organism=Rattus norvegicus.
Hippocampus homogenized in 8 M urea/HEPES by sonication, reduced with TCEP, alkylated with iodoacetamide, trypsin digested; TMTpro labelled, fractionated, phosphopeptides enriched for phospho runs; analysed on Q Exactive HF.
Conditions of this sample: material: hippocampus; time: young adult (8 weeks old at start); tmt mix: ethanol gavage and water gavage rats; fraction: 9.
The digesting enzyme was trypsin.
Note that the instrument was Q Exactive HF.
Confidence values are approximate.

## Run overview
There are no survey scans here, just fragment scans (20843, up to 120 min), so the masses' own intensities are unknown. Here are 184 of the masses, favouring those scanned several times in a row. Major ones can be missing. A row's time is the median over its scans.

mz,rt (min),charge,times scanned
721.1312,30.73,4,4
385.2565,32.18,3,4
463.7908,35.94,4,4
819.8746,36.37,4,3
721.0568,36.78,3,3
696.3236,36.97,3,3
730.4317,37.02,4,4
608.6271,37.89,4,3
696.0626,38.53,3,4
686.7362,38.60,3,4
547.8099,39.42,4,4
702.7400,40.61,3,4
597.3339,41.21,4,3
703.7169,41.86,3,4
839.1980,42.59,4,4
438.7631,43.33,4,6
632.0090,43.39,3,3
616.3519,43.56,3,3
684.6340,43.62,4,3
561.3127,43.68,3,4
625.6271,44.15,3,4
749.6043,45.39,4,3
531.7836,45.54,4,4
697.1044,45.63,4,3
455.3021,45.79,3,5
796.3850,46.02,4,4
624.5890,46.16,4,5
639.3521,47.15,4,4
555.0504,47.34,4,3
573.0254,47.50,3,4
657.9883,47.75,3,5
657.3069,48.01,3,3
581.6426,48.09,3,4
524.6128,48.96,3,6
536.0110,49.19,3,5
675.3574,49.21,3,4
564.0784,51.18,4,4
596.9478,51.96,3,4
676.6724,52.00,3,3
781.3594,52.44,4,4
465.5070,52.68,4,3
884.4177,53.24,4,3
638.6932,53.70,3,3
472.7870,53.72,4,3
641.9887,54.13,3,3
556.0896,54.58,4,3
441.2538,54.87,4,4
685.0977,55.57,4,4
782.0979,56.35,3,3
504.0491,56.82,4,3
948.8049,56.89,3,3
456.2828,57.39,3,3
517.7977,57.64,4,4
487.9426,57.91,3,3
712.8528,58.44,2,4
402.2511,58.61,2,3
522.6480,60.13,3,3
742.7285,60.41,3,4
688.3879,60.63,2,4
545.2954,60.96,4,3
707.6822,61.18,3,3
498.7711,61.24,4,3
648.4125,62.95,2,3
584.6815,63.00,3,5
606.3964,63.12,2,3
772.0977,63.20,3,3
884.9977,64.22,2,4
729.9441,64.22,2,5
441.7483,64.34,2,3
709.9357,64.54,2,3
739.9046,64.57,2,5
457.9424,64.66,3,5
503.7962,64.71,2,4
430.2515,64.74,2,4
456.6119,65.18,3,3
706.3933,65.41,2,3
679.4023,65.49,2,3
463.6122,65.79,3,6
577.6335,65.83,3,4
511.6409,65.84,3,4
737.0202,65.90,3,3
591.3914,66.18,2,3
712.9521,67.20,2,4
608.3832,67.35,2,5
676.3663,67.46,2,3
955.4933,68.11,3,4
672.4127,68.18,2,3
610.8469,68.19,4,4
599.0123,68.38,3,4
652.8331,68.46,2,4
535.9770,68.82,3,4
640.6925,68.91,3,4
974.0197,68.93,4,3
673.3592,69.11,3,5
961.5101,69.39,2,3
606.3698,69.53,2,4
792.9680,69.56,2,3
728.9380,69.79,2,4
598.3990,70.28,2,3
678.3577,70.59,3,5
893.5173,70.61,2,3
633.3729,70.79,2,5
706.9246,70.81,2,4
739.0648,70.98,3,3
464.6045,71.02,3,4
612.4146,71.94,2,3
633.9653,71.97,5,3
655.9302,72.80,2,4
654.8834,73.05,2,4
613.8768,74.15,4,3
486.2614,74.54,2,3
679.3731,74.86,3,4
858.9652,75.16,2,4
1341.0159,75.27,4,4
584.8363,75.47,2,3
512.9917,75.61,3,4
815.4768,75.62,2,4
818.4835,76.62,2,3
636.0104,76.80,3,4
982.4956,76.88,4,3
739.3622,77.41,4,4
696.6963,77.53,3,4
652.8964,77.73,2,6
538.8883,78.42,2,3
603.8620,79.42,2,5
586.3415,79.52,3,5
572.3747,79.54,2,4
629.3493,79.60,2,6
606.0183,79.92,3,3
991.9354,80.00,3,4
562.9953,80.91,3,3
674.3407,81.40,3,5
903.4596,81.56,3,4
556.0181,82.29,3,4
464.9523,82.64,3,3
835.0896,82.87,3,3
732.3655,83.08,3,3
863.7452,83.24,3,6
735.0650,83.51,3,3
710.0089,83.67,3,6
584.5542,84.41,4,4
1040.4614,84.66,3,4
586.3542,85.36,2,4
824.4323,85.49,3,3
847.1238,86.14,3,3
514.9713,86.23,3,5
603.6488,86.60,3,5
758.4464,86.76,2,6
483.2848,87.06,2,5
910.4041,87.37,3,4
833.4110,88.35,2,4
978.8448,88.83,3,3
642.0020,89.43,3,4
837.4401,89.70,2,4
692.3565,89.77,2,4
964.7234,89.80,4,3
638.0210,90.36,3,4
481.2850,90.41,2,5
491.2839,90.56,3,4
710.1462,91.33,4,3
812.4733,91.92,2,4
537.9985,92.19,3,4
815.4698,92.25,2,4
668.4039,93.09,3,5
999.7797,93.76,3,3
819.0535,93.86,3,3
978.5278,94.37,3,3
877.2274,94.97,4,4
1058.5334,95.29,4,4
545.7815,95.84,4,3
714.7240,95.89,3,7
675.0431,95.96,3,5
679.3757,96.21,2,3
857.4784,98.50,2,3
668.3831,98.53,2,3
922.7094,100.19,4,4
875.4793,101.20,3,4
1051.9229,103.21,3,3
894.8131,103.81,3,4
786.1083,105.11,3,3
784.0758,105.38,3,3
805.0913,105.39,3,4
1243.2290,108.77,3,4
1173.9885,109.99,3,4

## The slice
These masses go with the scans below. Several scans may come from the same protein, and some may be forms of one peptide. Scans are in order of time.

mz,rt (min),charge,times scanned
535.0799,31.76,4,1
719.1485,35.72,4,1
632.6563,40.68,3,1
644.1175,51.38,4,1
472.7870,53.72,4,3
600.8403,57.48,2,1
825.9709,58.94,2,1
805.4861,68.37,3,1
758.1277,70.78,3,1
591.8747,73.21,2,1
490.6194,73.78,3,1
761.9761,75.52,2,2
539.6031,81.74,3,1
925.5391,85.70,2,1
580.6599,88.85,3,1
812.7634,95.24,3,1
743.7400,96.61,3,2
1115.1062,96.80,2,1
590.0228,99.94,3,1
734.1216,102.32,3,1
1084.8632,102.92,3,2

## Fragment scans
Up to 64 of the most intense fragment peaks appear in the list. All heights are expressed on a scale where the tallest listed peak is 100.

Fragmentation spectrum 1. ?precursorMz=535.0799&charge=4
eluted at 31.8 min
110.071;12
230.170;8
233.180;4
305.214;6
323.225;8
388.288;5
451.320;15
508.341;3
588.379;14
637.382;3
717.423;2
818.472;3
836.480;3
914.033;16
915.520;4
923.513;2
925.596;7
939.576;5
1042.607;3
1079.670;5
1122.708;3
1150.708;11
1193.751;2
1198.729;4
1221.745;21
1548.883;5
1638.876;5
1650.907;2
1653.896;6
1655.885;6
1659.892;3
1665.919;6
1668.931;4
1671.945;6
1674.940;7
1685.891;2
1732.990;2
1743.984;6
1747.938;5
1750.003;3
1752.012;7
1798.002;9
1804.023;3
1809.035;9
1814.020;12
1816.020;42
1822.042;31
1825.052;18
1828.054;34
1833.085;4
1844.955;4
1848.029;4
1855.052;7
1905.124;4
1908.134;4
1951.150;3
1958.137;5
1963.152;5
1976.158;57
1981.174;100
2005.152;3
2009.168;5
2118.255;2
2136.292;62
Labelled peaks: [(305.214, "tag ion"), (451.320, "y1"), (508.341, "y2"), (637.382, "y3"), (939.576, "b3"), (1198.729, "y5")]
Match: [+304.2071]-SK[+304.2071]DK[+304.2071]EEGK[+304.2071]
P(correct): 0.90
Likely also present: [+304.2071]-STK[+304.2071]PGAAPTEHK[+304.2071], 4+, precursor 534.82. Ions: y2 588.379, y3 717.423, y4 818.472, y5 915.520, b3 925.596, b5 1079.670, b6 1150.708, b7 1221.745, b10 1548.883

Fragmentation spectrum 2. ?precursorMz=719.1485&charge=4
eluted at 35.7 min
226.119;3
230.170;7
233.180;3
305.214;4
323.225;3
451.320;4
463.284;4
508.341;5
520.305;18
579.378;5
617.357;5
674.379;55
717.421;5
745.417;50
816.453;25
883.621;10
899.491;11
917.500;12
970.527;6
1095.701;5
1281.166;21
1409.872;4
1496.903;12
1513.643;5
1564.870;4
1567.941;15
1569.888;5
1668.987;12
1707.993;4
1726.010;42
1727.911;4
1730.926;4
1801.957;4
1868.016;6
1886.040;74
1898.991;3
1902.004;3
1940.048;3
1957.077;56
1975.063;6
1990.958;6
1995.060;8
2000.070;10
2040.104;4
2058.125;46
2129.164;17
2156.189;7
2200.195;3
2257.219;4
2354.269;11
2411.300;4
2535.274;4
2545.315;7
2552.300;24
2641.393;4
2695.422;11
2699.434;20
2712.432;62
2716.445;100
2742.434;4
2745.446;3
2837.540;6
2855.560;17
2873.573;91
Labelled peaks: [(226.119, "internal PGA"), (305.214, "tag ion"), (451.320, "y1"), (463.284, "b2"), (520.305, "b3"), (617.357, "b4"), (674.379, "b5"), (717.421, "a6"), (745.417, "b6"), (816.453, "b7"), (883.621, "y2"), (899.491, "b8-18"), (917.500, "b8"), (970.527, "b9-18"), (1095.701, "y4"), (1409.872, "y7"), (1496.903, "y8"), (1567.941, "y9"), (1668.987, "y10"), (1707.993, "y11-18"), (1726.010, "y11"), (1868.016, "y12-18"), (1886.040, "y12"), (1940.048, "y13-17"), (1957.077, "y13"), (1990.958, "b19"), (2040.104, "y14-18"), (2058.125, "y14"), (2129.164, "y15"), (2200.195, "y16"), (2257.219, "y17"), (2354.269, "y18"), (2411.300, "y19"), (2873.573, "precursor")]
Match: [+304.2071]-GTGPGAATAC[+57.0215]GTASSARPDK[+304.2071]K[+304.2071]
P(correct): 0.99

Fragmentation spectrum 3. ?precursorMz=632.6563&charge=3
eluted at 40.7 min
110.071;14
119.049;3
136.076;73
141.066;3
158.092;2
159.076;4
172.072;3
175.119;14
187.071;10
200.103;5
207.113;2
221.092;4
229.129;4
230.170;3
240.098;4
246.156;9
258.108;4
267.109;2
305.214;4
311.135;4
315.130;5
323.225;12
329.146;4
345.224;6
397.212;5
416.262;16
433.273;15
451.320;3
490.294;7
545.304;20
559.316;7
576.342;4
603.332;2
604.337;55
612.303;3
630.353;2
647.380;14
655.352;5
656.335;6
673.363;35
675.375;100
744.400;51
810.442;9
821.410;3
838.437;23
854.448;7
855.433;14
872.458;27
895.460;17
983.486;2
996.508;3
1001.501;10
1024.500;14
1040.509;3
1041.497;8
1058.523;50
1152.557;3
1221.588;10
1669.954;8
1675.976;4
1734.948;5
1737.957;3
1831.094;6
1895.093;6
Labelled peaks: [(136.076, "imm(Y)"), (158.092, "y1-17"), (159.076, "internal GE-28"), (172.072, "internal GN"), (175.119, "y1"), (187.071, "internal GE"), (200.103, "internal QA"), (221.092, "internal YG"), (229.129, "y2-17"), (240.098, "internal EQ-18"), (246.156, "y2"), (258.108, "internal EQ"), (305.214, "tag ion"), (311.135, "internal EQA-18"), (315.130, "internal GEQ"), (329.146, "internal EQA"), (345.224, "y3"), (416.262, "y4"), (433.273, "b1"), (490.294, "b2"), (545.304, "y5"), (576.342, "a3"), (604.337, "b3"), (647.380, "a4"), (655.352, "y6-18"), (656.335, "y6-17"), (673.363, "y6"), (675.375, "b4"), (744.400, "y7"), (810.442, "a5"), (821.410, "b5-17"), (838.437, "b5"), (854.448, "y8-18"), (855.433, "y8-17"), (872.458, "y8"), (895.460, "b6"), (983.486, "y9-18"), (996.508, "a7"), (1001.501, "y9"), (1024.500, "b7"), (1040.509, "y10-18"), (1041.497, "y10-17"), (1058.523, "y10"), (1152.557, "b8"), (1221.588, "y11")]
Match: [+304.2071]-QGNAYGEQAQEAVAR
P(correct): 0.99

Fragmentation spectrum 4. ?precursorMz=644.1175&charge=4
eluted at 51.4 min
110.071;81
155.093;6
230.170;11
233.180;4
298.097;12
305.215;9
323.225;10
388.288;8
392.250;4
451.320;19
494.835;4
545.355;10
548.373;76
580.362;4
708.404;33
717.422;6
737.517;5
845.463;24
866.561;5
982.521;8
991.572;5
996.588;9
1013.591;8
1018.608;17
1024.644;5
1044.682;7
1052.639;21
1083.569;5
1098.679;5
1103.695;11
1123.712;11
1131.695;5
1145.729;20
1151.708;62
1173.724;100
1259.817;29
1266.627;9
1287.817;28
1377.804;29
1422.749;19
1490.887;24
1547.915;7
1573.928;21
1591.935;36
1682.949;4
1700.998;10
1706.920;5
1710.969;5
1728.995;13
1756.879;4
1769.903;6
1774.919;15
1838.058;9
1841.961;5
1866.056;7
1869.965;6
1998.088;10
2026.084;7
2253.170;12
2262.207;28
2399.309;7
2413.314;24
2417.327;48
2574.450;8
Labelled peaks: [(110.071, "imm(H)"), (298.097, "internal HC[+57.0215]"), (305.215, "tag ion"), (451.320, "y1"), (548.373, "y2"), (708.404, "y3"), (845.463, "y4"), (866.561, "b2"), (982.521, "y5"), (1024.644, "a3"), (1052.639, "b3"), (1083.569, "y6"), (1123.712, "a4"), (1151.708, "b4"), (1377.804, "b6"), (1422.749, "y9"), (1490.887, "b7"), (1573.928, "b8-18"), (1591.935, "b8"), (1700.998, "a9"), (1710.969, "b9-18"), (1728.995, "b9"), (1838.058, "a10"), (1866.056, "b10"), (1998.088, "a11"), (2026.084, "b11")]
Match: [+304.2071]-EK[+304.2071]WVPEITHHC[+57.0215]PK[+304.2071]
P(correct): 0.98

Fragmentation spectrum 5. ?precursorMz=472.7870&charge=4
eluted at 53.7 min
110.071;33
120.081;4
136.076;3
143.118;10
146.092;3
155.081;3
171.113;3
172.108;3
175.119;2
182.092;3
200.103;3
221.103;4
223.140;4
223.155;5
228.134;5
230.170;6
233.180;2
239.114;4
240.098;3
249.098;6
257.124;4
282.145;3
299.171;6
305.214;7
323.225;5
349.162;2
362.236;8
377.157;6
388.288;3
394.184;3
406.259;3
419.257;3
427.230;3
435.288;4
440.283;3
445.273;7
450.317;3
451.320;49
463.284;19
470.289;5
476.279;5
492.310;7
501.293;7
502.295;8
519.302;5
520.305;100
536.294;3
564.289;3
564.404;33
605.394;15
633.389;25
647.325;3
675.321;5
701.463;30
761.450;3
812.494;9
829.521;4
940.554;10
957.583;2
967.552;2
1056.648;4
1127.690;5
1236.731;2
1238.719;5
Labelled peaks: [(110.071, "imm(H)"), (143.118, "internal GL-28"), (171.113, "internal GL"), (172.108, "internal QA-28"), (200.103, "internal QA"), (228.134, "internal VQ"), (257.124, "internal QQ"), (299.171, "internal GLQ"), (305.214, "tag ion"), (362.236, "b1"), (394.184, "internal QQH"), (419.257, "y8^3+"), (427.230, "internal QAVQ"), (435.288, "a2"), (445.273, "b2-18"), (451.320, "y1"), (463.284, "b2"), (492.310, "a3"), (502.295, "b3-18"), (520.305, "b3"), (564.404, "y2"), (605.394, "a4"), (633.389, "b4"), (701.463, "y3"), (761.450, "b5"), (812.494, "y4-17"), (829.521, "y4"), (940.554, "y5-17"), (957.583, "y5"), (1056.648, "y6"), (1127.690, "y7"), (1238.719, "y8-17")]
Match: [+304.2071]-GTGLQAVQQHIK[+304.2071]
P(correct): 0.99

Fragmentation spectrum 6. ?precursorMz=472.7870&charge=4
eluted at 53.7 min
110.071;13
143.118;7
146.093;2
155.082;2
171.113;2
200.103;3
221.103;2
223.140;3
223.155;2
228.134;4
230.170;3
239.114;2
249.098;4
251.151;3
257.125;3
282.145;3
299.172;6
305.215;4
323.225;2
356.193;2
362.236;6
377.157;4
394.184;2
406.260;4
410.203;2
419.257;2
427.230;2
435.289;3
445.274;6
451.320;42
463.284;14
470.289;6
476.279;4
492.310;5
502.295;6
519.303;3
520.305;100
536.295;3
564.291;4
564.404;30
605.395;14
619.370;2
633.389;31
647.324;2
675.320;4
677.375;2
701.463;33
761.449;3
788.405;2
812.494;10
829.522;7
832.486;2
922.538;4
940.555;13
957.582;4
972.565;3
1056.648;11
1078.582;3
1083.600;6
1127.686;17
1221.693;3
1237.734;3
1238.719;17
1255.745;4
Same precursor as scan 5 and at about the same time. Shared peaks include that scan's y1, y2, y3, y4, y5, y6, y7 and y8^3+.
Labelled peaks: [(110.071, "imm(H)"), (143.118, "internal GL-28"), (171.113, "internal GL"), (200.103, "internal QA"), (223.155, "internal HI-28"), (228.134, "internal VQ"), (251.151, "internal HI"), (257.125, "internal QQ"), (299.172, "internal GLQ"), (305.215, "tag ion"), (356.193, "internal VQQ"), (362.236, "b1"), (394.184, "internal QQH"), (419.257, "y8^3+"), (427.230, "internal QAVQ"), (435.289, "a2"), (445.274, "b2-18"), (451.320, "y1"), (463.284, "b2"), (492.310, "a3"), (502.295, "b3-18"), (520.305, "b3"), (564.404, "y2"), (605.395, "a4"), (633.389, "b4"), (701.463, "y3"), (761.449, "b5"), (812.494, "y4-17"), (829.522, "y4"), (832.486, "b6"), (940.555, "y5-17"), (957.582, "y5"), (1056.648, "y6"), (1127.686, "y7"), (1238.719, "y8-17"), (1255.745, "y8")]
Match: [+304.2071]-GTGLQAVQQHIK[+304.2071]
P(correct): 0.99

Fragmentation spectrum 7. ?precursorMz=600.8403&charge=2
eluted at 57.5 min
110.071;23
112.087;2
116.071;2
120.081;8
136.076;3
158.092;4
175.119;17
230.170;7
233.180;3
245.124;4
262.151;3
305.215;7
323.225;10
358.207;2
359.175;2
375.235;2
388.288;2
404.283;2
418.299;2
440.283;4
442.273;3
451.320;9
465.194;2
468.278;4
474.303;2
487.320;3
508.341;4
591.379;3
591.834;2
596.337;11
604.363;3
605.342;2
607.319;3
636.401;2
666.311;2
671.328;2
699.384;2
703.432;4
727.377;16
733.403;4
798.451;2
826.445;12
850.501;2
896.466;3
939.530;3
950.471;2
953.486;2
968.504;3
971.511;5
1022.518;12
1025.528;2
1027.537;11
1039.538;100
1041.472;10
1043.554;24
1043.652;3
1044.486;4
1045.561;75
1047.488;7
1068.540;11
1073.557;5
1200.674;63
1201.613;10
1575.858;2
Labelled peaks: [(112.087, "imm(R-17)"), (136.076, "imm(Y)"), (158.092, "y1-17"), (175.119, "y1"), (245.124, "y2-17"), (262.151, "y2"), (305.215, "tag ion"), (358.207, "y3-17"), (375.235, "y3"), (440.283, "a1"), (468.278, "b1"), (474.303, "y4"), (591.834, "precursor-18^2+"), (596.337, "b2"), (605.342, "y5"), (699.384, "a3"), (727.377, "b3"), (733.403, "y6"), (798.451, "a4"), (826.445, "b4"), (939.530, "b5"), (1200.674, "precursor")]
Match: [+304.2071]-YQMVISR
P(correct): 0.99

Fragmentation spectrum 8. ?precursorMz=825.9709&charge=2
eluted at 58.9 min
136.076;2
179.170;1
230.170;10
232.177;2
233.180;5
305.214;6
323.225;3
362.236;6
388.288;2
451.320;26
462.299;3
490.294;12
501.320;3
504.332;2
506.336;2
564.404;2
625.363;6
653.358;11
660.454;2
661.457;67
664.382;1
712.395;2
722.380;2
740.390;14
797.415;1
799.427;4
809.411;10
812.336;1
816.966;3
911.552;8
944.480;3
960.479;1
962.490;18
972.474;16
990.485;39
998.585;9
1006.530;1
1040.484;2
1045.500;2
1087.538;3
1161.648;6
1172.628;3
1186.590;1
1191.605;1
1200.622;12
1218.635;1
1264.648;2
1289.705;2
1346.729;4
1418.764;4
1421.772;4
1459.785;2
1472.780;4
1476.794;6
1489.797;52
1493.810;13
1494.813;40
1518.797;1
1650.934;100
Labelled peaks: [(136.076, "imm(Y)"), (305.214, "tag ion"), (362.236, "b1"), (451.320, "y1"), (462.299, "a2"), (490.294, "b2"), (564.404, "y2"), (625.363, "a3"), (653.358, "b3"), (661.457, "y3"), (712.395, "a4"), (722.380, "b4-18"), (740.390, "b4"), (809.411, "b5-18"), (816.966, "precursor-18^2+"), (911.552, "y5"), (962.490, "a6"), (972.474, "b6-18"), (990.485, "b6"), (998.585, "y6"), (1087.538, "b7"), (1161.648, "y7"), (1172.628, "a8"), (1200.622, "b8"), (1289.705, "y8"), (1650.934, "precursor")]
Match: [+304.2071]-GQYSSYPIK[+304.2071]
P(correct): 0.99

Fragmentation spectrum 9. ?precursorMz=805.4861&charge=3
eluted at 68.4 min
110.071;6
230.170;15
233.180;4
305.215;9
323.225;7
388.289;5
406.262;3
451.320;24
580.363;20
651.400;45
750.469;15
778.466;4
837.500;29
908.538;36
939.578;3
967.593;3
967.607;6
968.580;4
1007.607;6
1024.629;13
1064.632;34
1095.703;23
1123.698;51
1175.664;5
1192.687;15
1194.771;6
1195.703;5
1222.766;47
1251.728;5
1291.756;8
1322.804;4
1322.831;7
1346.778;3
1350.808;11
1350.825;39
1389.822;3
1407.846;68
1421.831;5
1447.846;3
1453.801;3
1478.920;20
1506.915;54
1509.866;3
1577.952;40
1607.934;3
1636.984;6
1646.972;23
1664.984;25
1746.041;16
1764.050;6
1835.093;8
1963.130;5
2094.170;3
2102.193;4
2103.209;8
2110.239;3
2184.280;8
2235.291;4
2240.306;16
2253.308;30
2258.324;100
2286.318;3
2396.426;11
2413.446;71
Labelled peaks: [(305.215, "tag ion"), (406.262, "b1"), (451.320, "y1"), (580.363, "y2"), (651.400, "y3"), (750.469, "y4"), (837.500, "y5"), (908.538, "y6"), (967.607, "b3"), (1007.607, "y7"), (1024.629, "b4"), (1064.632, "y8"), (1095.703, "a5"), (1123.698, "b5"), (1175.664, "y9-17"), (1192.687, "y9"), (1194.771, "a6"), (1222.766, "b6"), (1291.756, "y10"), (1322.831, "a7"), (1350.825, "b7"), (1407.846, "b8"), (1447.846, "y12"), (1478.920, "a9"), (1506.915, "b9"), (1577.952, "b10"), (1636.984, "a11"), (1646.972, "b11-18"), (1664.984, "b11"), (1746.041, "b12-18"), (1764.050, "b12"), (1835.093, "b13")]
Match: [+304.2071]-TK[+304.2071]EGVVQGVASVAEK[+304.2071]
P(correct): 0.99

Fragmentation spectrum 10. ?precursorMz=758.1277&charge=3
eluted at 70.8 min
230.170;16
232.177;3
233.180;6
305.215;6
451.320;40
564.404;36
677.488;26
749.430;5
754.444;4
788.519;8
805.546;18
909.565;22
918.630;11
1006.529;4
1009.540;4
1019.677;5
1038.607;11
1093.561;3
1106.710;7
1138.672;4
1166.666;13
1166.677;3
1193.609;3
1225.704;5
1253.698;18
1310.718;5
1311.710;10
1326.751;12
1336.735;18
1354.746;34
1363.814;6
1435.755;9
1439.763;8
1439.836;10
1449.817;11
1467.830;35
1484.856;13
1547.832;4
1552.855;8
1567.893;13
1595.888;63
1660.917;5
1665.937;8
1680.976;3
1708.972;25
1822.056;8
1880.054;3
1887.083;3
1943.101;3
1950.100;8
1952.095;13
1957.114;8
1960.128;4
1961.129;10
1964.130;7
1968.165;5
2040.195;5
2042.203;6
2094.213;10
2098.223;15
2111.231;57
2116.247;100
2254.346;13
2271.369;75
Labelled peaks: [(305.215, "tag ion"), (451.320, "y1"), (564.404, "y2"), (677.488, "y3"), (788.519, "y4-17"), (805.546, "y4"), (909.565, "b3"), (918.630, "y5"), (1019.677, "y6"), (1038.607, "b4"), (1106.710, "y7"), (1138.672, "a5"), (1166.666, "b5"), (1225.704, "a6"), (1253.698, "b6"), (1326.751, "a7"), (1336.735, "b7-18"), (1354.746, "b7"), (1363.814, "y9"), (1439.836, "a8"), (1449.817, "b8-18"), (1467.830, "b8"), (1567.893, "a9"), (1595.888, "b9"), (1680.976, "a10"), (1708.972, "b10"), (1822.056, "b11")]
Match: [+304.2071]-GK[+304.2071]DEQSTLQLLK[+304.2071]
P(correct): 0.99

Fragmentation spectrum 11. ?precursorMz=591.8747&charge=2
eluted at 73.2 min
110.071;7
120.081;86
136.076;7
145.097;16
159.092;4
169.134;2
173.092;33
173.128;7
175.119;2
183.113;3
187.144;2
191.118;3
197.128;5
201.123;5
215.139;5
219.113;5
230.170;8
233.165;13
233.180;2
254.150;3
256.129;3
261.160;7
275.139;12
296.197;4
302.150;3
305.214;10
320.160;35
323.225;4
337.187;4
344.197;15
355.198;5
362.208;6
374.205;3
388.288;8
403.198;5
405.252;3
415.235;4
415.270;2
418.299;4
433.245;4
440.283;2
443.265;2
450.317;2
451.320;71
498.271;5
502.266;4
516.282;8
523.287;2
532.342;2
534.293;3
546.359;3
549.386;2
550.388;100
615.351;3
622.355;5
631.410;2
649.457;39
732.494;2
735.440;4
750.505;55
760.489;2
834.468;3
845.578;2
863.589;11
Labelled peaks: [(120.081, "imm(F)"), (145.097, "a2"), (173.092, "b2"), (173.128, "internal TV-28"), (183.113, "internal TV-18"), (187.144, "internal LT-28"), (191.118, "internal AF-28"), (197.128, "internal LT-18"), (201.123, "internal TV"), (215.139, "internal LT"), (219.113, "internal AF"), (233.165, "internal FL-28"), (261.160, "internal FL"), (302.150, "b3-18"), (305.214, "tag ion"), (320.160, "b3"), (344.197, "internal FLT-18"), (362.208, "internal FLT"), (405.252, "a4"), (415.235, "b4-18"), (433.245, "b4"), (451.320, "y1"), (516.282, "b5-18"), (532.342, "y7-18^2+"), (534.293, "b5"), (550.388, "y2"), (615.351, "b6-18"), (649.457, "y3"), (732.494, "y4-18"), (750.505, "y4"), (845.578, "y5-18"), (863.589, "y5")]
Match: TAFLTVVK[+304.2071]
P(correct): 0.99

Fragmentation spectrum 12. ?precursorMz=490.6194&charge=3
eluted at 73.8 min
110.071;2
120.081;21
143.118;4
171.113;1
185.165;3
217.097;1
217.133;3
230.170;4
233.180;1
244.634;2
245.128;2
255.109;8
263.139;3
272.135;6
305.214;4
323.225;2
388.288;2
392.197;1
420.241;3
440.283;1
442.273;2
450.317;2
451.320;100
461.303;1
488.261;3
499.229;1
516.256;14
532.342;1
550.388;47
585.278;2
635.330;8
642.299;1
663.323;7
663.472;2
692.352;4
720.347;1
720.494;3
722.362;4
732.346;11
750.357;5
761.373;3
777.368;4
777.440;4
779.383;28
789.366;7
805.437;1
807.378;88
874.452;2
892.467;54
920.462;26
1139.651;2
Labelled peaks: [(120.081, "imm(F)"), (143.118, "internal GL-28"), (171.113, "internal GL"), (217.133, "internal PF-28"), (245.128, "internal PF"), (255.109, "b2-17"), (272.135, "b2"), (305.214, "tag ion"), (392.197, "internal PFF"), (451.320, "y1"), (488.261, "a4"), (499.229, "b4-17"), (516.256, "b4"), (550.388, "y2"), (635.330, "a5"), (663.323, "b5"), (663.472, "y3"), (720.494, "y4"), (722.362, "a6"), (732.346, "b6-18"), (750.357, "b6"), (779.383, "a7"), (789.366, "b7-18"), (807.378, "b7"), (892.467, "a8"), (920.462, "b8")]
Match: DRPFFSGLVK[+304.2071]
P(correct): 0.99

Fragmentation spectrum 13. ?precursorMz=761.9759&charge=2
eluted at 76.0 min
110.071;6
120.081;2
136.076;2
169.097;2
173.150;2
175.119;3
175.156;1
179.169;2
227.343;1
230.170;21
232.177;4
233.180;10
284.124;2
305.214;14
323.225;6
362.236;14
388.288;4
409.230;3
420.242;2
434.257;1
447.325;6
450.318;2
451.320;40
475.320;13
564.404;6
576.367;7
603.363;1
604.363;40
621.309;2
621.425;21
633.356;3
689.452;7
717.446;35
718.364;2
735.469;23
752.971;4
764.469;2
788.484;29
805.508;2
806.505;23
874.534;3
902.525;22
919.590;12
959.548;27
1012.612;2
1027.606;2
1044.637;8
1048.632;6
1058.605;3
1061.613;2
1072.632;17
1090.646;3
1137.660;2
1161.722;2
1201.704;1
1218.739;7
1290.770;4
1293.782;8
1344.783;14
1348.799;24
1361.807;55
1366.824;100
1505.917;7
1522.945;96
Labelled peaks: [(305.214, "tag ion"), (362.236, "b1"), (447.325, "a2"), (451.320, "y1"), (475.320, "b2"), (564.404, "y2"), (576.367, "a3"), (604.363, "b3"), (621.425, "y3"), (689.452, "a4"), (717.446, "b4"), (735.469, "y4"), (752.971, "precursor-18^2+"), (788.484, "b5"), (806.505, "y5"), (874.534, "a6"), (902.525, "b6"), (919.590, "y6"), (959.548, "b7"), (1044.637, "a8"), (1048.632, "y7"), (1072.632, "b8"), (1161.722, "y8"), (1522.945, "precursor")]
Match: [+304.2071]-GLELANGIK[+304.2071]
P(correct): 0.99

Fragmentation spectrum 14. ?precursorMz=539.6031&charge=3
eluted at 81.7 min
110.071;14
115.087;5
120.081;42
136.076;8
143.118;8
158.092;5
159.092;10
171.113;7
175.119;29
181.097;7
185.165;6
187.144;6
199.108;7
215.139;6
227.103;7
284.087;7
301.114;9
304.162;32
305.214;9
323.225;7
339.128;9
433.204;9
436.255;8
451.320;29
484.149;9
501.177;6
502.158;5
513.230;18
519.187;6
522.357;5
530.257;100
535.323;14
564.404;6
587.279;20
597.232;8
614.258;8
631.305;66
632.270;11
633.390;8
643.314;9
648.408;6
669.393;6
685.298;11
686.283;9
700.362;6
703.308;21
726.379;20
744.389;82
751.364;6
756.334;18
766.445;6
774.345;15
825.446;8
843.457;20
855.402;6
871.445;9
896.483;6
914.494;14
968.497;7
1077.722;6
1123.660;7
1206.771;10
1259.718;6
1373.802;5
Labelled peaks: [(143.118, "internal AV-28"), (158.092, "a2"), (171.113, "internal AV"), (175.119, "y1"), (181.097, "internal TP-18"), (187.144, "internal LT-28"), (199.108, "internal TP"), (215.139, "internal LT"), (227.103, "internal PE"), (284.087, "b3-17"), (301.114, "b3"), (304.162, "y2"), (433.204, "y3"), (501.177, "b5-18"), (502.158, "b5-17"), (513.230, "y4-17"), (519.187, "b5"), (530.257, "y4"), (614.258, "b6-18"), (631.305, "y5"), (632.270, "b6"), (685.298, "b7-18"), (686.283, "b7-17"), (703.308, "b7"), (726.379, "y6-18"), (744.389, "y6"), (756.334, "b8-18"), (774.345, "b8"), (825.446, "y7-18"), (843.457, "y7"), (855.402, "b9-18"), (896.483, "y8-18"), (914.494, "y8")]
Match: QGDMSLAAVLTPEER
P(correct): 0.99

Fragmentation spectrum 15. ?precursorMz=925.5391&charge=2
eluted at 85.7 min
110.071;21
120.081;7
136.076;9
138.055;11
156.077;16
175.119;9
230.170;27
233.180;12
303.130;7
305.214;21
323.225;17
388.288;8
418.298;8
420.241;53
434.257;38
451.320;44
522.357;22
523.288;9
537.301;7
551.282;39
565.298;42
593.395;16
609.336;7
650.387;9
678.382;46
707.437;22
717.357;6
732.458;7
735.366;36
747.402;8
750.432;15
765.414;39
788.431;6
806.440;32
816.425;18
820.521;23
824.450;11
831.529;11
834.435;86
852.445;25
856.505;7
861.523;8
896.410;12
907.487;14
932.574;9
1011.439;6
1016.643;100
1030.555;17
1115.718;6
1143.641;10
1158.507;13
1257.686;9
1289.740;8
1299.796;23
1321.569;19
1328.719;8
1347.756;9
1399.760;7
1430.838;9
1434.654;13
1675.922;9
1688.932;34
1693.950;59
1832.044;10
Labelled peaks: [(305.214, "tag ion"), (420.241, "b1"), (451.320, "y1"), (522.357, "y2"), (523.288, "a2"), (551.282, "b2"), (593.395, "y3"), (707.437, "y4"), (717.357, "b4-18"), (735.366, "b4"), (806.440, "a5"), (816.425, "b5-18"), (820.521, "y5"), (834.435, "b5"), (1016.643, "y7"), (1030.555, "b7"), (1115.718, "y8"), (1143.641, "b8"), (1257.686, "b9"), (1299.796, "y10"), (1328.719, "b10"), (1399.760, "b11"), (1430.838, "y11")]
Match: [+304.2071]-DMPSVPVLNAAK[+304.2071]
P(correct): 0.99

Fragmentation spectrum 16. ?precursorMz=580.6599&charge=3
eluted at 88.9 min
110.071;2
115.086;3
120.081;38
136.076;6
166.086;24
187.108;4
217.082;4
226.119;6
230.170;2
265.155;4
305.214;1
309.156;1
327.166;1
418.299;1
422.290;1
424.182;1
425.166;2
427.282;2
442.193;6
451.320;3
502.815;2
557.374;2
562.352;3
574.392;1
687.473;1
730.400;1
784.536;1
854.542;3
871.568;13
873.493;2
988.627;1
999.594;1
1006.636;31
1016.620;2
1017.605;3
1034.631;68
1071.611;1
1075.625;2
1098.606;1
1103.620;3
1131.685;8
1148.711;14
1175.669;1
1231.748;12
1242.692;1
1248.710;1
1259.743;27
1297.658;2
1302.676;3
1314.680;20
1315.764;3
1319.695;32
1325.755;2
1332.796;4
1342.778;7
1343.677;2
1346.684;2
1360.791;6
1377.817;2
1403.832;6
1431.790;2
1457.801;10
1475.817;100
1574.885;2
Labelled peaks: [(120.081, "imm(F)"), (136.076, "imm(Y)"), (166.086, "y1"), (217.082, "internal TD"), (226.119, "internal PQ"), (265.155, "y2"), (305.214, "tag ion"), (309.156, "internal PQT-18"), (327.166, "internal PQT"), (418.299, "b1"), (427.282, "b5-18^2+"), (442.193, "internal PQTD"), (557.374, "b2-17"), (784.536, "b4"), (854.542, "b5-17"), (871.568, "b5"), (1006.636, "a6"), (1016.620, "b6-18"), (1017.605, "b6-17"), (1034.631, "b6"), (1131.685, "b7"), (1231.748, "a8"), (1259.743, "b8"), (1332.796, "a9"), (1342.778, "b9-18"), (1360.791, "b9"), (1457.801, "b10-18"), (1475.817, "b10"), (1574.885, "b11")]
Match: [+304.2071]-LRPLSYPQTDVF
P(correct): 0.99

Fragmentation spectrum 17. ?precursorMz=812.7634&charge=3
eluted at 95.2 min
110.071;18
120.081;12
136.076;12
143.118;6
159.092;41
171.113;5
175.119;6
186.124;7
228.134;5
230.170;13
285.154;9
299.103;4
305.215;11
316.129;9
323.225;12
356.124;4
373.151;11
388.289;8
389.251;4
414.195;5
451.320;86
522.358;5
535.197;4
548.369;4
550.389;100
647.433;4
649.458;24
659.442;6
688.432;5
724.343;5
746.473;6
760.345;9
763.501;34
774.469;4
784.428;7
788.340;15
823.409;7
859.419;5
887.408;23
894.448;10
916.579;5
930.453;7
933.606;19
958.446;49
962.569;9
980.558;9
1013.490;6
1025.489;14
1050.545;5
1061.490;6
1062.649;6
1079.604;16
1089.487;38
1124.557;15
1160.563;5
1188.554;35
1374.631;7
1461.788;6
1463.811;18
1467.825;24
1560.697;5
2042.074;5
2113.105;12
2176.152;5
Labelled peaks: [(110.071, "imm(H)"), (136.076, "imm(Y)"), (143.118, "internal VA-28"), (159.092, "imm(W)"), (171.113, "internal VA"), (228.134, "internal LN"), (285.154, "internal GLN"), (305.215, "tag ion"), (316.129, "internal WE"), (373.151, "internal WEG"), (451.320, "y1"), (535.197, "b4"), (550.389, "y2"), (649.458, "y3"), (724.343, "b7-64"), (746.473, "y4-17"), (760.345, "a7"), (763.501, "y4"), (788.340, "b7"), (823.409, "b8-64"), (859.419, "a8"), (887.408, "b8"), (894.448, "b9-64"), (916.579, "y6-17"), (930.453, "a9"), (933.606, "y6"), (958.446, "b9"), (1025.489, "b10-64"), (1061.490, "a10"), (1062.649, "y7"), (1089.487, "b10"), (1124.557, "b11-64"), (1160.563, "a11"), (1188.554, "b11"), (1374.631, "b12"), (1560.697, "b14")]
Match: YM[+15.9949]HSGPVVAMVWEGLNVVK[+304.2071]
P(correct): 0.95
Other possibilities: YMH[+15.9949]SGPVVAMVWEGLNVVK[+304.2071] - 0.05

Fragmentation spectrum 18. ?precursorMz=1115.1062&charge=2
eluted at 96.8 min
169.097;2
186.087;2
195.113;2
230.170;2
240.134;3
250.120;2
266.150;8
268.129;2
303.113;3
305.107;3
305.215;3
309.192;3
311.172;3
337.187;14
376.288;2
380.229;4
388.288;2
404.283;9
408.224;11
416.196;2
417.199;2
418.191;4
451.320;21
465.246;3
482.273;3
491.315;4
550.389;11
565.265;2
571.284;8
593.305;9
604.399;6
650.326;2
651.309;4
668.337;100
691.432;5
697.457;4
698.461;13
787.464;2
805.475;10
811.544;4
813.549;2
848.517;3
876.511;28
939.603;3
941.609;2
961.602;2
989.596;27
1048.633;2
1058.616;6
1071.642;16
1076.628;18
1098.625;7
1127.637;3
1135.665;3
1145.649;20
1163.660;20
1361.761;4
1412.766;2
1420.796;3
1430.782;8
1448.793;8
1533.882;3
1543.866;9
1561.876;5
Labelled peaks: [(169.097, "internal PA"), (186.087, "y2-18"), (195.113, "internal PP"), (240.134, "internal PAA"), (266.150, "internal PPA"), (305.215, "tag ion"), (311.172, "internal PAAA"), (337.187, "internal PPAA"), (376.288, "a1"), (404.283, "b1"), (408.224, "internal PPAAA"), (465.246, "internal PPAAAG"), (491.315, "b2"), (571.284, "y7"), (604.399, "b3"), (651.309, "y8-17"), (668.337, "y8"), (691.432, "b4"), (787.464, "b5-18"), (805.475, "b5"), (848.517, "a6"), (876.511, "b6"), (961.602, "a7"), (989.596, "b7"), (1048.633, "a8"), (1058.616, "b8-18"), (1076.628, "b8"), (1135.665, "a9"), (1145.649, "b9-18"), (1163.660, "b9"), (1361.761, "b11"), (1420.796, "a12"), (1430.782, "b12-18"), (1448.793, "b12"), (1533.882, "a13"), (1543.866, "b13-18"), (1561.876, "b13")]
Match: [+304.2071]-VSLSNALSSPTSLPPAAAGQG
P(correct): 0.99

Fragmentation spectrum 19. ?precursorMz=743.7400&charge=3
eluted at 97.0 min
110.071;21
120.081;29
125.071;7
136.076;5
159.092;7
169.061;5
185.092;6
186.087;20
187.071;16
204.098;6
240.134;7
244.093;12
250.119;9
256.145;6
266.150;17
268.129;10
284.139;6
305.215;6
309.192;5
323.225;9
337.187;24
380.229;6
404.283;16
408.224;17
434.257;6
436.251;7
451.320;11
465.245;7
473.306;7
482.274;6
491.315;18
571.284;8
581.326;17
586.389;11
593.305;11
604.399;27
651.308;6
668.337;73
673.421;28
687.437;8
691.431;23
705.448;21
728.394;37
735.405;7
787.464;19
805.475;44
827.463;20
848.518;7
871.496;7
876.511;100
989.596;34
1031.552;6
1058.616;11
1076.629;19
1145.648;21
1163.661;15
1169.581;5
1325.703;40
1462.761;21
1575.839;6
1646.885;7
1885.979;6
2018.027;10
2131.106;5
Same neutral mass as scan 18, in a different charge state and at about the same time. Recurring here: that scan's b4, b5, b6, b7, b8, b9, y7 and y8.
Labelled peaks: [(185.092, "internal SP"), (186.087, "y2-18"), (187.071, "y2-17"), (204.098, "y2"), (240.134, "internal PAA"), (244.093, "y3-17"), (266.150, "internal PPA"), (305.215, "tag ion"), (337.187, "internal PPAA"), (404.283, "b1"), (408.224, "internal PPAAA"), (465.245, "internal PPAAAG"), (473.306, "b2-18"), (491.315, "b2"), (571.284, "y7"), (586.389, "b3-18"), (604.399, "b3"), (651.308, "y8-17"), (668.337, "y8"), (673.421, "b4-18"), (691.431, "b4"), (787.464, "b5-18"), (805.475, "b5"), (848.518, "a6"), (876.511, "b6"), (989.596, "b7"), (1058.616, "b8-18"), (1076.629, "b8"), (1145.648, "b9-18"), (1163.661, "b9")]
Match: [+304.2071]-VSLSNALSSPTSLPPAAAGQG
P(correct): 0.99

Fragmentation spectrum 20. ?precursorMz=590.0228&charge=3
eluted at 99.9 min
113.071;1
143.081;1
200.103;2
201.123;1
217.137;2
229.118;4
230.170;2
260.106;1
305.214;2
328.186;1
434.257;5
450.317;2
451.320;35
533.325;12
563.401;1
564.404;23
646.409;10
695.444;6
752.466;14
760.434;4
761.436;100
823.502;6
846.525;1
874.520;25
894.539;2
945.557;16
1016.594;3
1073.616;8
Labelled peaks: [(143.081, "internal AA"), (200.103, "internal AAG"), (201.123, "internal LD-28"), (229.118, "internal LD"), (260.106, "internal AGM"), (305.214, "tag ion"), (328.186, "internal VLD"), (434.257, "b1"), (451.320, "y1"), (533.325, "b2"), (564.404, "y2"), (646.409, "b3"), (695.444, "y3"), (752.466, "y4"), (761.436, "b4"), (823.502, "y5"), (846.525, "a5"), (874.520, "b5"), (894.539, "y6"), (945.557, "b6"), (1016.594, "b7"), (1073.616, "b8")]
Match: [+304.2071]-EVLDIAAGMIK[+304.2071]
P(correct): 0.99

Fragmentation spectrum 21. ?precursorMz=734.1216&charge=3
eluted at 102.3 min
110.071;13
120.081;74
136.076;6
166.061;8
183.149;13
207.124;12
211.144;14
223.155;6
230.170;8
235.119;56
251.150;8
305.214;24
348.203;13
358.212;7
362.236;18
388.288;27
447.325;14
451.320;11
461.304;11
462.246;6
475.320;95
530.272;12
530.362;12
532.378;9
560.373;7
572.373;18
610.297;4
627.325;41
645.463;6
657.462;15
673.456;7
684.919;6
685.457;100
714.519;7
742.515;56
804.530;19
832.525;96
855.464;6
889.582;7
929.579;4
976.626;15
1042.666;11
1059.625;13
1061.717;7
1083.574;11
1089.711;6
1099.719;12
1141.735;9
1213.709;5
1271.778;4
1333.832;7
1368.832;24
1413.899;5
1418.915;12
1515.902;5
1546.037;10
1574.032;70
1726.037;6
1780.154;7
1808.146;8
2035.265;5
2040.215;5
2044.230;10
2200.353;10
Labelled peaks: [(110.071, "imm(H)"), (120.081, "imm(F)"), (183.149, "internal LP-28"), (207.124, "internal PH-28"), (211.144, "internal LP"), (223.155, "internal HI-28"), (235.119, "internal PH"), (251.150, "internal HI"), (305.214, "tag ion"), (348.203, "internal PHI"), (358.212, "internal PLF"), (362.236, "b1"), (447.325, "a2"), (462.246, "internal PHIN"), (475.320, "b2"), (530.272, "y4"), (530.362, "internal K[+304.2071]P"), (532.378, "internal VK[+304.2071]"), (572.373, "b3"), (610.297, "y5-17"), (627.325, "y5"), (645.463, "internal LVK[+304.2071]"), (657.462, "a4"), (684.919, "y9^2+"), (685.457, "b4"), (742.515, "internal PLVK[+304.2071]"), (804.530, "a5"), (832.525, "b5"), (929.579, "b6"), (976.626, "internal PLVK[+304.2071]PH"), (1042.666, "b7"), (1059.625, "y6"), (1141.735, "b8"), (1271.778, "y8"), (1368.832, "y9"), (1515.902, "y10"), (1546.037, "a9"), (1574.032, "b9"), (1726.037, "y12"), (1780.154, "a11"), (1808.146, "b11"), (2035.265, "b13"), (2200.353, "precursor")]
Match: [+304.2071]-GLPLFPLVK[+304.2071]PHINF
P(correct): 0.99

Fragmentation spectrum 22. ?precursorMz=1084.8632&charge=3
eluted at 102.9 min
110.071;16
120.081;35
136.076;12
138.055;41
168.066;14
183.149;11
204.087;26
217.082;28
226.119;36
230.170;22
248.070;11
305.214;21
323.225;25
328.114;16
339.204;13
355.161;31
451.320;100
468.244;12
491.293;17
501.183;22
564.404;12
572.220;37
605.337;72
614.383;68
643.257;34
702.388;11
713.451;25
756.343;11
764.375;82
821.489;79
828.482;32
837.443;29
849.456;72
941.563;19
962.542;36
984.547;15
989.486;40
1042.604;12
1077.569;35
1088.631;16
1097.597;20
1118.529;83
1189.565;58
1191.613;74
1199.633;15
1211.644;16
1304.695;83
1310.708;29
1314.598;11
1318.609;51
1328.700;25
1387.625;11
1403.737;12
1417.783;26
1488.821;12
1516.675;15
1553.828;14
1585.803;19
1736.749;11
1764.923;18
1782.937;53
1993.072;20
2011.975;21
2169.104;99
Labelled peaks: [(120.081, "imm(F)"), (136.076, "imm(Y)"), (305.214, "tag ion"), (355.161, "internal PQE"), (451.320, "y1"), (614.383, "y2"), (713.451, "y3"), (764.375, "b4"), (828.482, "y4"), (941.563, "y5"), (989.486, "b6"), (1088.631, "y6"), (1118.529, "b7"), (1189.565, "b8"), (1318.609, "b9"), (1387.625, "b10-18"), (1403.737, "y9"), (1516.675, "b11-18"), (1736.749, "b13")]
Match: [+304.2071]-TENDPQEAESEMALDAEFLDVYK[+304.2071]
P(correct): 0.99

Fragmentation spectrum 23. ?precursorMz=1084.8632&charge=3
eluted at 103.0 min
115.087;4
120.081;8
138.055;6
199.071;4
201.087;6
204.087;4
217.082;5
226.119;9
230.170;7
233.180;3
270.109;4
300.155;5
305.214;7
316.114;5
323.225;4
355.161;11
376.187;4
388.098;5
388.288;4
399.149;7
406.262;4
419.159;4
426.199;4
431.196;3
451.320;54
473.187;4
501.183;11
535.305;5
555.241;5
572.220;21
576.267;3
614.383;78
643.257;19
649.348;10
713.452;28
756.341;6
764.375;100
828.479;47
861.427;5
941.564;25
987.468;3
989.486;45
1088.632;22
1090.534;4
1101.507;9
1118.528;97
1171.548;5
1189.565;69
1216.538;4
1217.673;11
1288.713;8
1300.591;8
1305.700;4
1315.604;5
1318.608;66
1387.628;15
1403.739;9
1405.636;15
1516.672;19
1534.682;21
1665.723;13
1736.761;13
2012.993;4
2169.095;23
The same precursor as scan 22 and at about the same time. Recurring here: that scan's b13, y1, y2, y3, y4, y5, y6 and y9.
Labelled peaks: [(120.081, "imm(F)"), (199.071, "internal ES-18"), (201.087, "internal EA"), (217.082, "internal ES"), (226.119, "internal PQ"), (300.155, "internal ALD"), (305.214, "tag ion"), (316.114, "internal DAE"), (355.161, "internal PQE"), (376.187, "internal FLD"), (406.262, "b1"), (419.159, "internal SEMA"), (426.199, "internal PQEA"), (431.196, "internal MALD"), (451.320, "y1"), (535.305, "b2"), (555.241, "internal PQEAE"), (614.383, "y2"), (649.348, "b3"), (713.452, "y3"), (764.375, "b4"), (828.479, "y4"), (861.427, "b5"), (941.564, "y5"), (989.486, "b6"), (1088.632, "y6"), (1090.534, "a7"), (1101.507, "b7-17"), (1118.528, "b7"), (1171.548, "b8-18"), (1189.565, "b8"), (1217.673, "y7"), (1288.713, "y8"), (1300.591, "b9-18"), (1318.608, "b9"), (1387.628, "b10-18"), (1403.739, "y9"), (1405.636, "b10"), (1516.672, "b11-18"), (1534.682, "b11"), (1665.723, "b12"), (1736.761, "b13")]
Match: [+304.2071]-TENDPQEAESEMALDAEFLDVYK[+304.2071]
P(correct): 0.99

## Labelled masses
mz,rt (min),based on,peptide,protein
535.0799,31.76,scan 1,[+304.2071]-SK[+304.2071]DK[+304.2071]EEGK[+304.2071],Rabl6
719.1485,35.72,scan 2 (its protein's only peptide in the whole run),[+304.2071]-GTGPGAATAC[+57.0215]GTASSARPDK[+304.2071]K[+304.2071],Mtcl2 (rests on one peptide)
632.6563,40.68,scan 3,[+304.2071]-QGNAYGEQAQEAVAR,Sptbn4
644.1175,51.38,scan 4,[+304.2071]-EK[+304.2071]WVPEITHHC[+57.0215]PK[+304.2071],Cdc42
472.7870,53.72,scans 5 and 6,[+304.2071]-GTGLQAVQQHIK[+304.2071],Sptbn4
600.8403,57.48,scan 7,[+304.2071]-YQMVISR,Epm2aip1
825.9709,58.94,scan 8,[+304.2071]-GQYSSYPIK[+304.2071],Sec61a2
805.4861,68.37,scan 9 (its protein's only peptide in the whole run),[+304.2071]-TK[+304.2071]EGVVQGVASVAEK[+304.2071],Sncb (rests on one peptide)
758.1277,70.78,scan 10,[+304.2071]-GK[+304.2071]DEQSTLQLLK[+304.2071],Sptbn4
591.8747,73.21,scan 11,TAFLTVVK[+304.2071],Camsap2
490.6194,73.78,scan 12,DRPFFSGLVK[+304.2071],Nme1
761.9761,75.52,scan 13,[+304.2071]-GLELANGIK[+304.2071],Ide
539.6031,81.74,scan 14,QGDMSLAAVLTPEER,Epm2aip1
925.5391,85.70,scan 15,[+304.2071]-DMPSVPVLNAAK[+304.2071],Camsap2
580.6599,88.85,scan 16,[+304.2071]-LRPLSYPQTDVF,Cdc42 (or a close relative)
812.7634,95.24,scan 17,YM[+15.9949]HSGPVVAMVWEGLNVVK[+304.2071] (site uncertain),Nme1
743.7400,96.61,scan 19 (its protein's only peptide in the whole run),[+304.2071]-VSLSNALSSPTSLPPAAAGQG,Atp2b2 (or a close relative) (rests on one peptide)
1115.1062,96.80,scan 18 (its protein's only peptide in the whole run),[+304.2071]-VSLSNALSSPTSLPPAAAGQG,Atp2b2 (or a close relative) (rests on one peptide)
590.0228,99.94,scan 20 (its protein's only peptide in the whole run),[+304.2071]-EVLDIAAGMIK[+304.2071],Metap1 (rests on one peptide)
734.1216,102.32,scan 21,[+304.2071]-GLPLFPLVK[+304.2071]PHINF,Ide
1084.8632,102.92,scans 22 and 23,[+304.2071]-TENDPQEAESEMALDAEFLDVYK[+304.2071],Rabl6

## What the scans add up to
- Scans 1, 22 and 23: 2 peptides of Rab-like protein 6 (Rabl6, A6JT87). These scans cover residues 116-138 and 681-688 of its 731 residues.
- Scans 3, 5, 6 and 10: 3 peptides of Spectrin, beta, non-erythrocytic 4 (Sptbn4, A0A0G2K677). These scans cover residues 1312-1326, 1588-1599 and 1694-1705 of its 2609 residues.
- Scans 4 and 16: 2 peptides of Cell division control protein 42 homolog (Cdc42, Q8CFN2). These scans cover residues 67-78 and 95-107 of its 191 residues. 1 of the peptides could also come from a close relative.
- Scans 7 and 14: 2 peptides of RCG25289 (Epm2aip1, A6I3J2). These scans cover residues 83-97 and 461-467 of its 640 residues.
- Scans 11 and 15: 2 peptides of Calmodulin-regulated spectrin-associated protein 2 (Camsap2, D4AEC2). These scans cover residues 357-368 and 779-786 of its 1470 residues.
- Scans 12 and 17: 2 peptides of Nucleoside diphosphate kinase A (Nme1, Q05982). These scans cover residues 57-85 of its 152 residues.
- Scans 13 and 21: 2 peptides of Insulin-degrading enzyme (Ide, P35559). These scans cover residues 66-74 and 1001-1014 of its 1019 residues.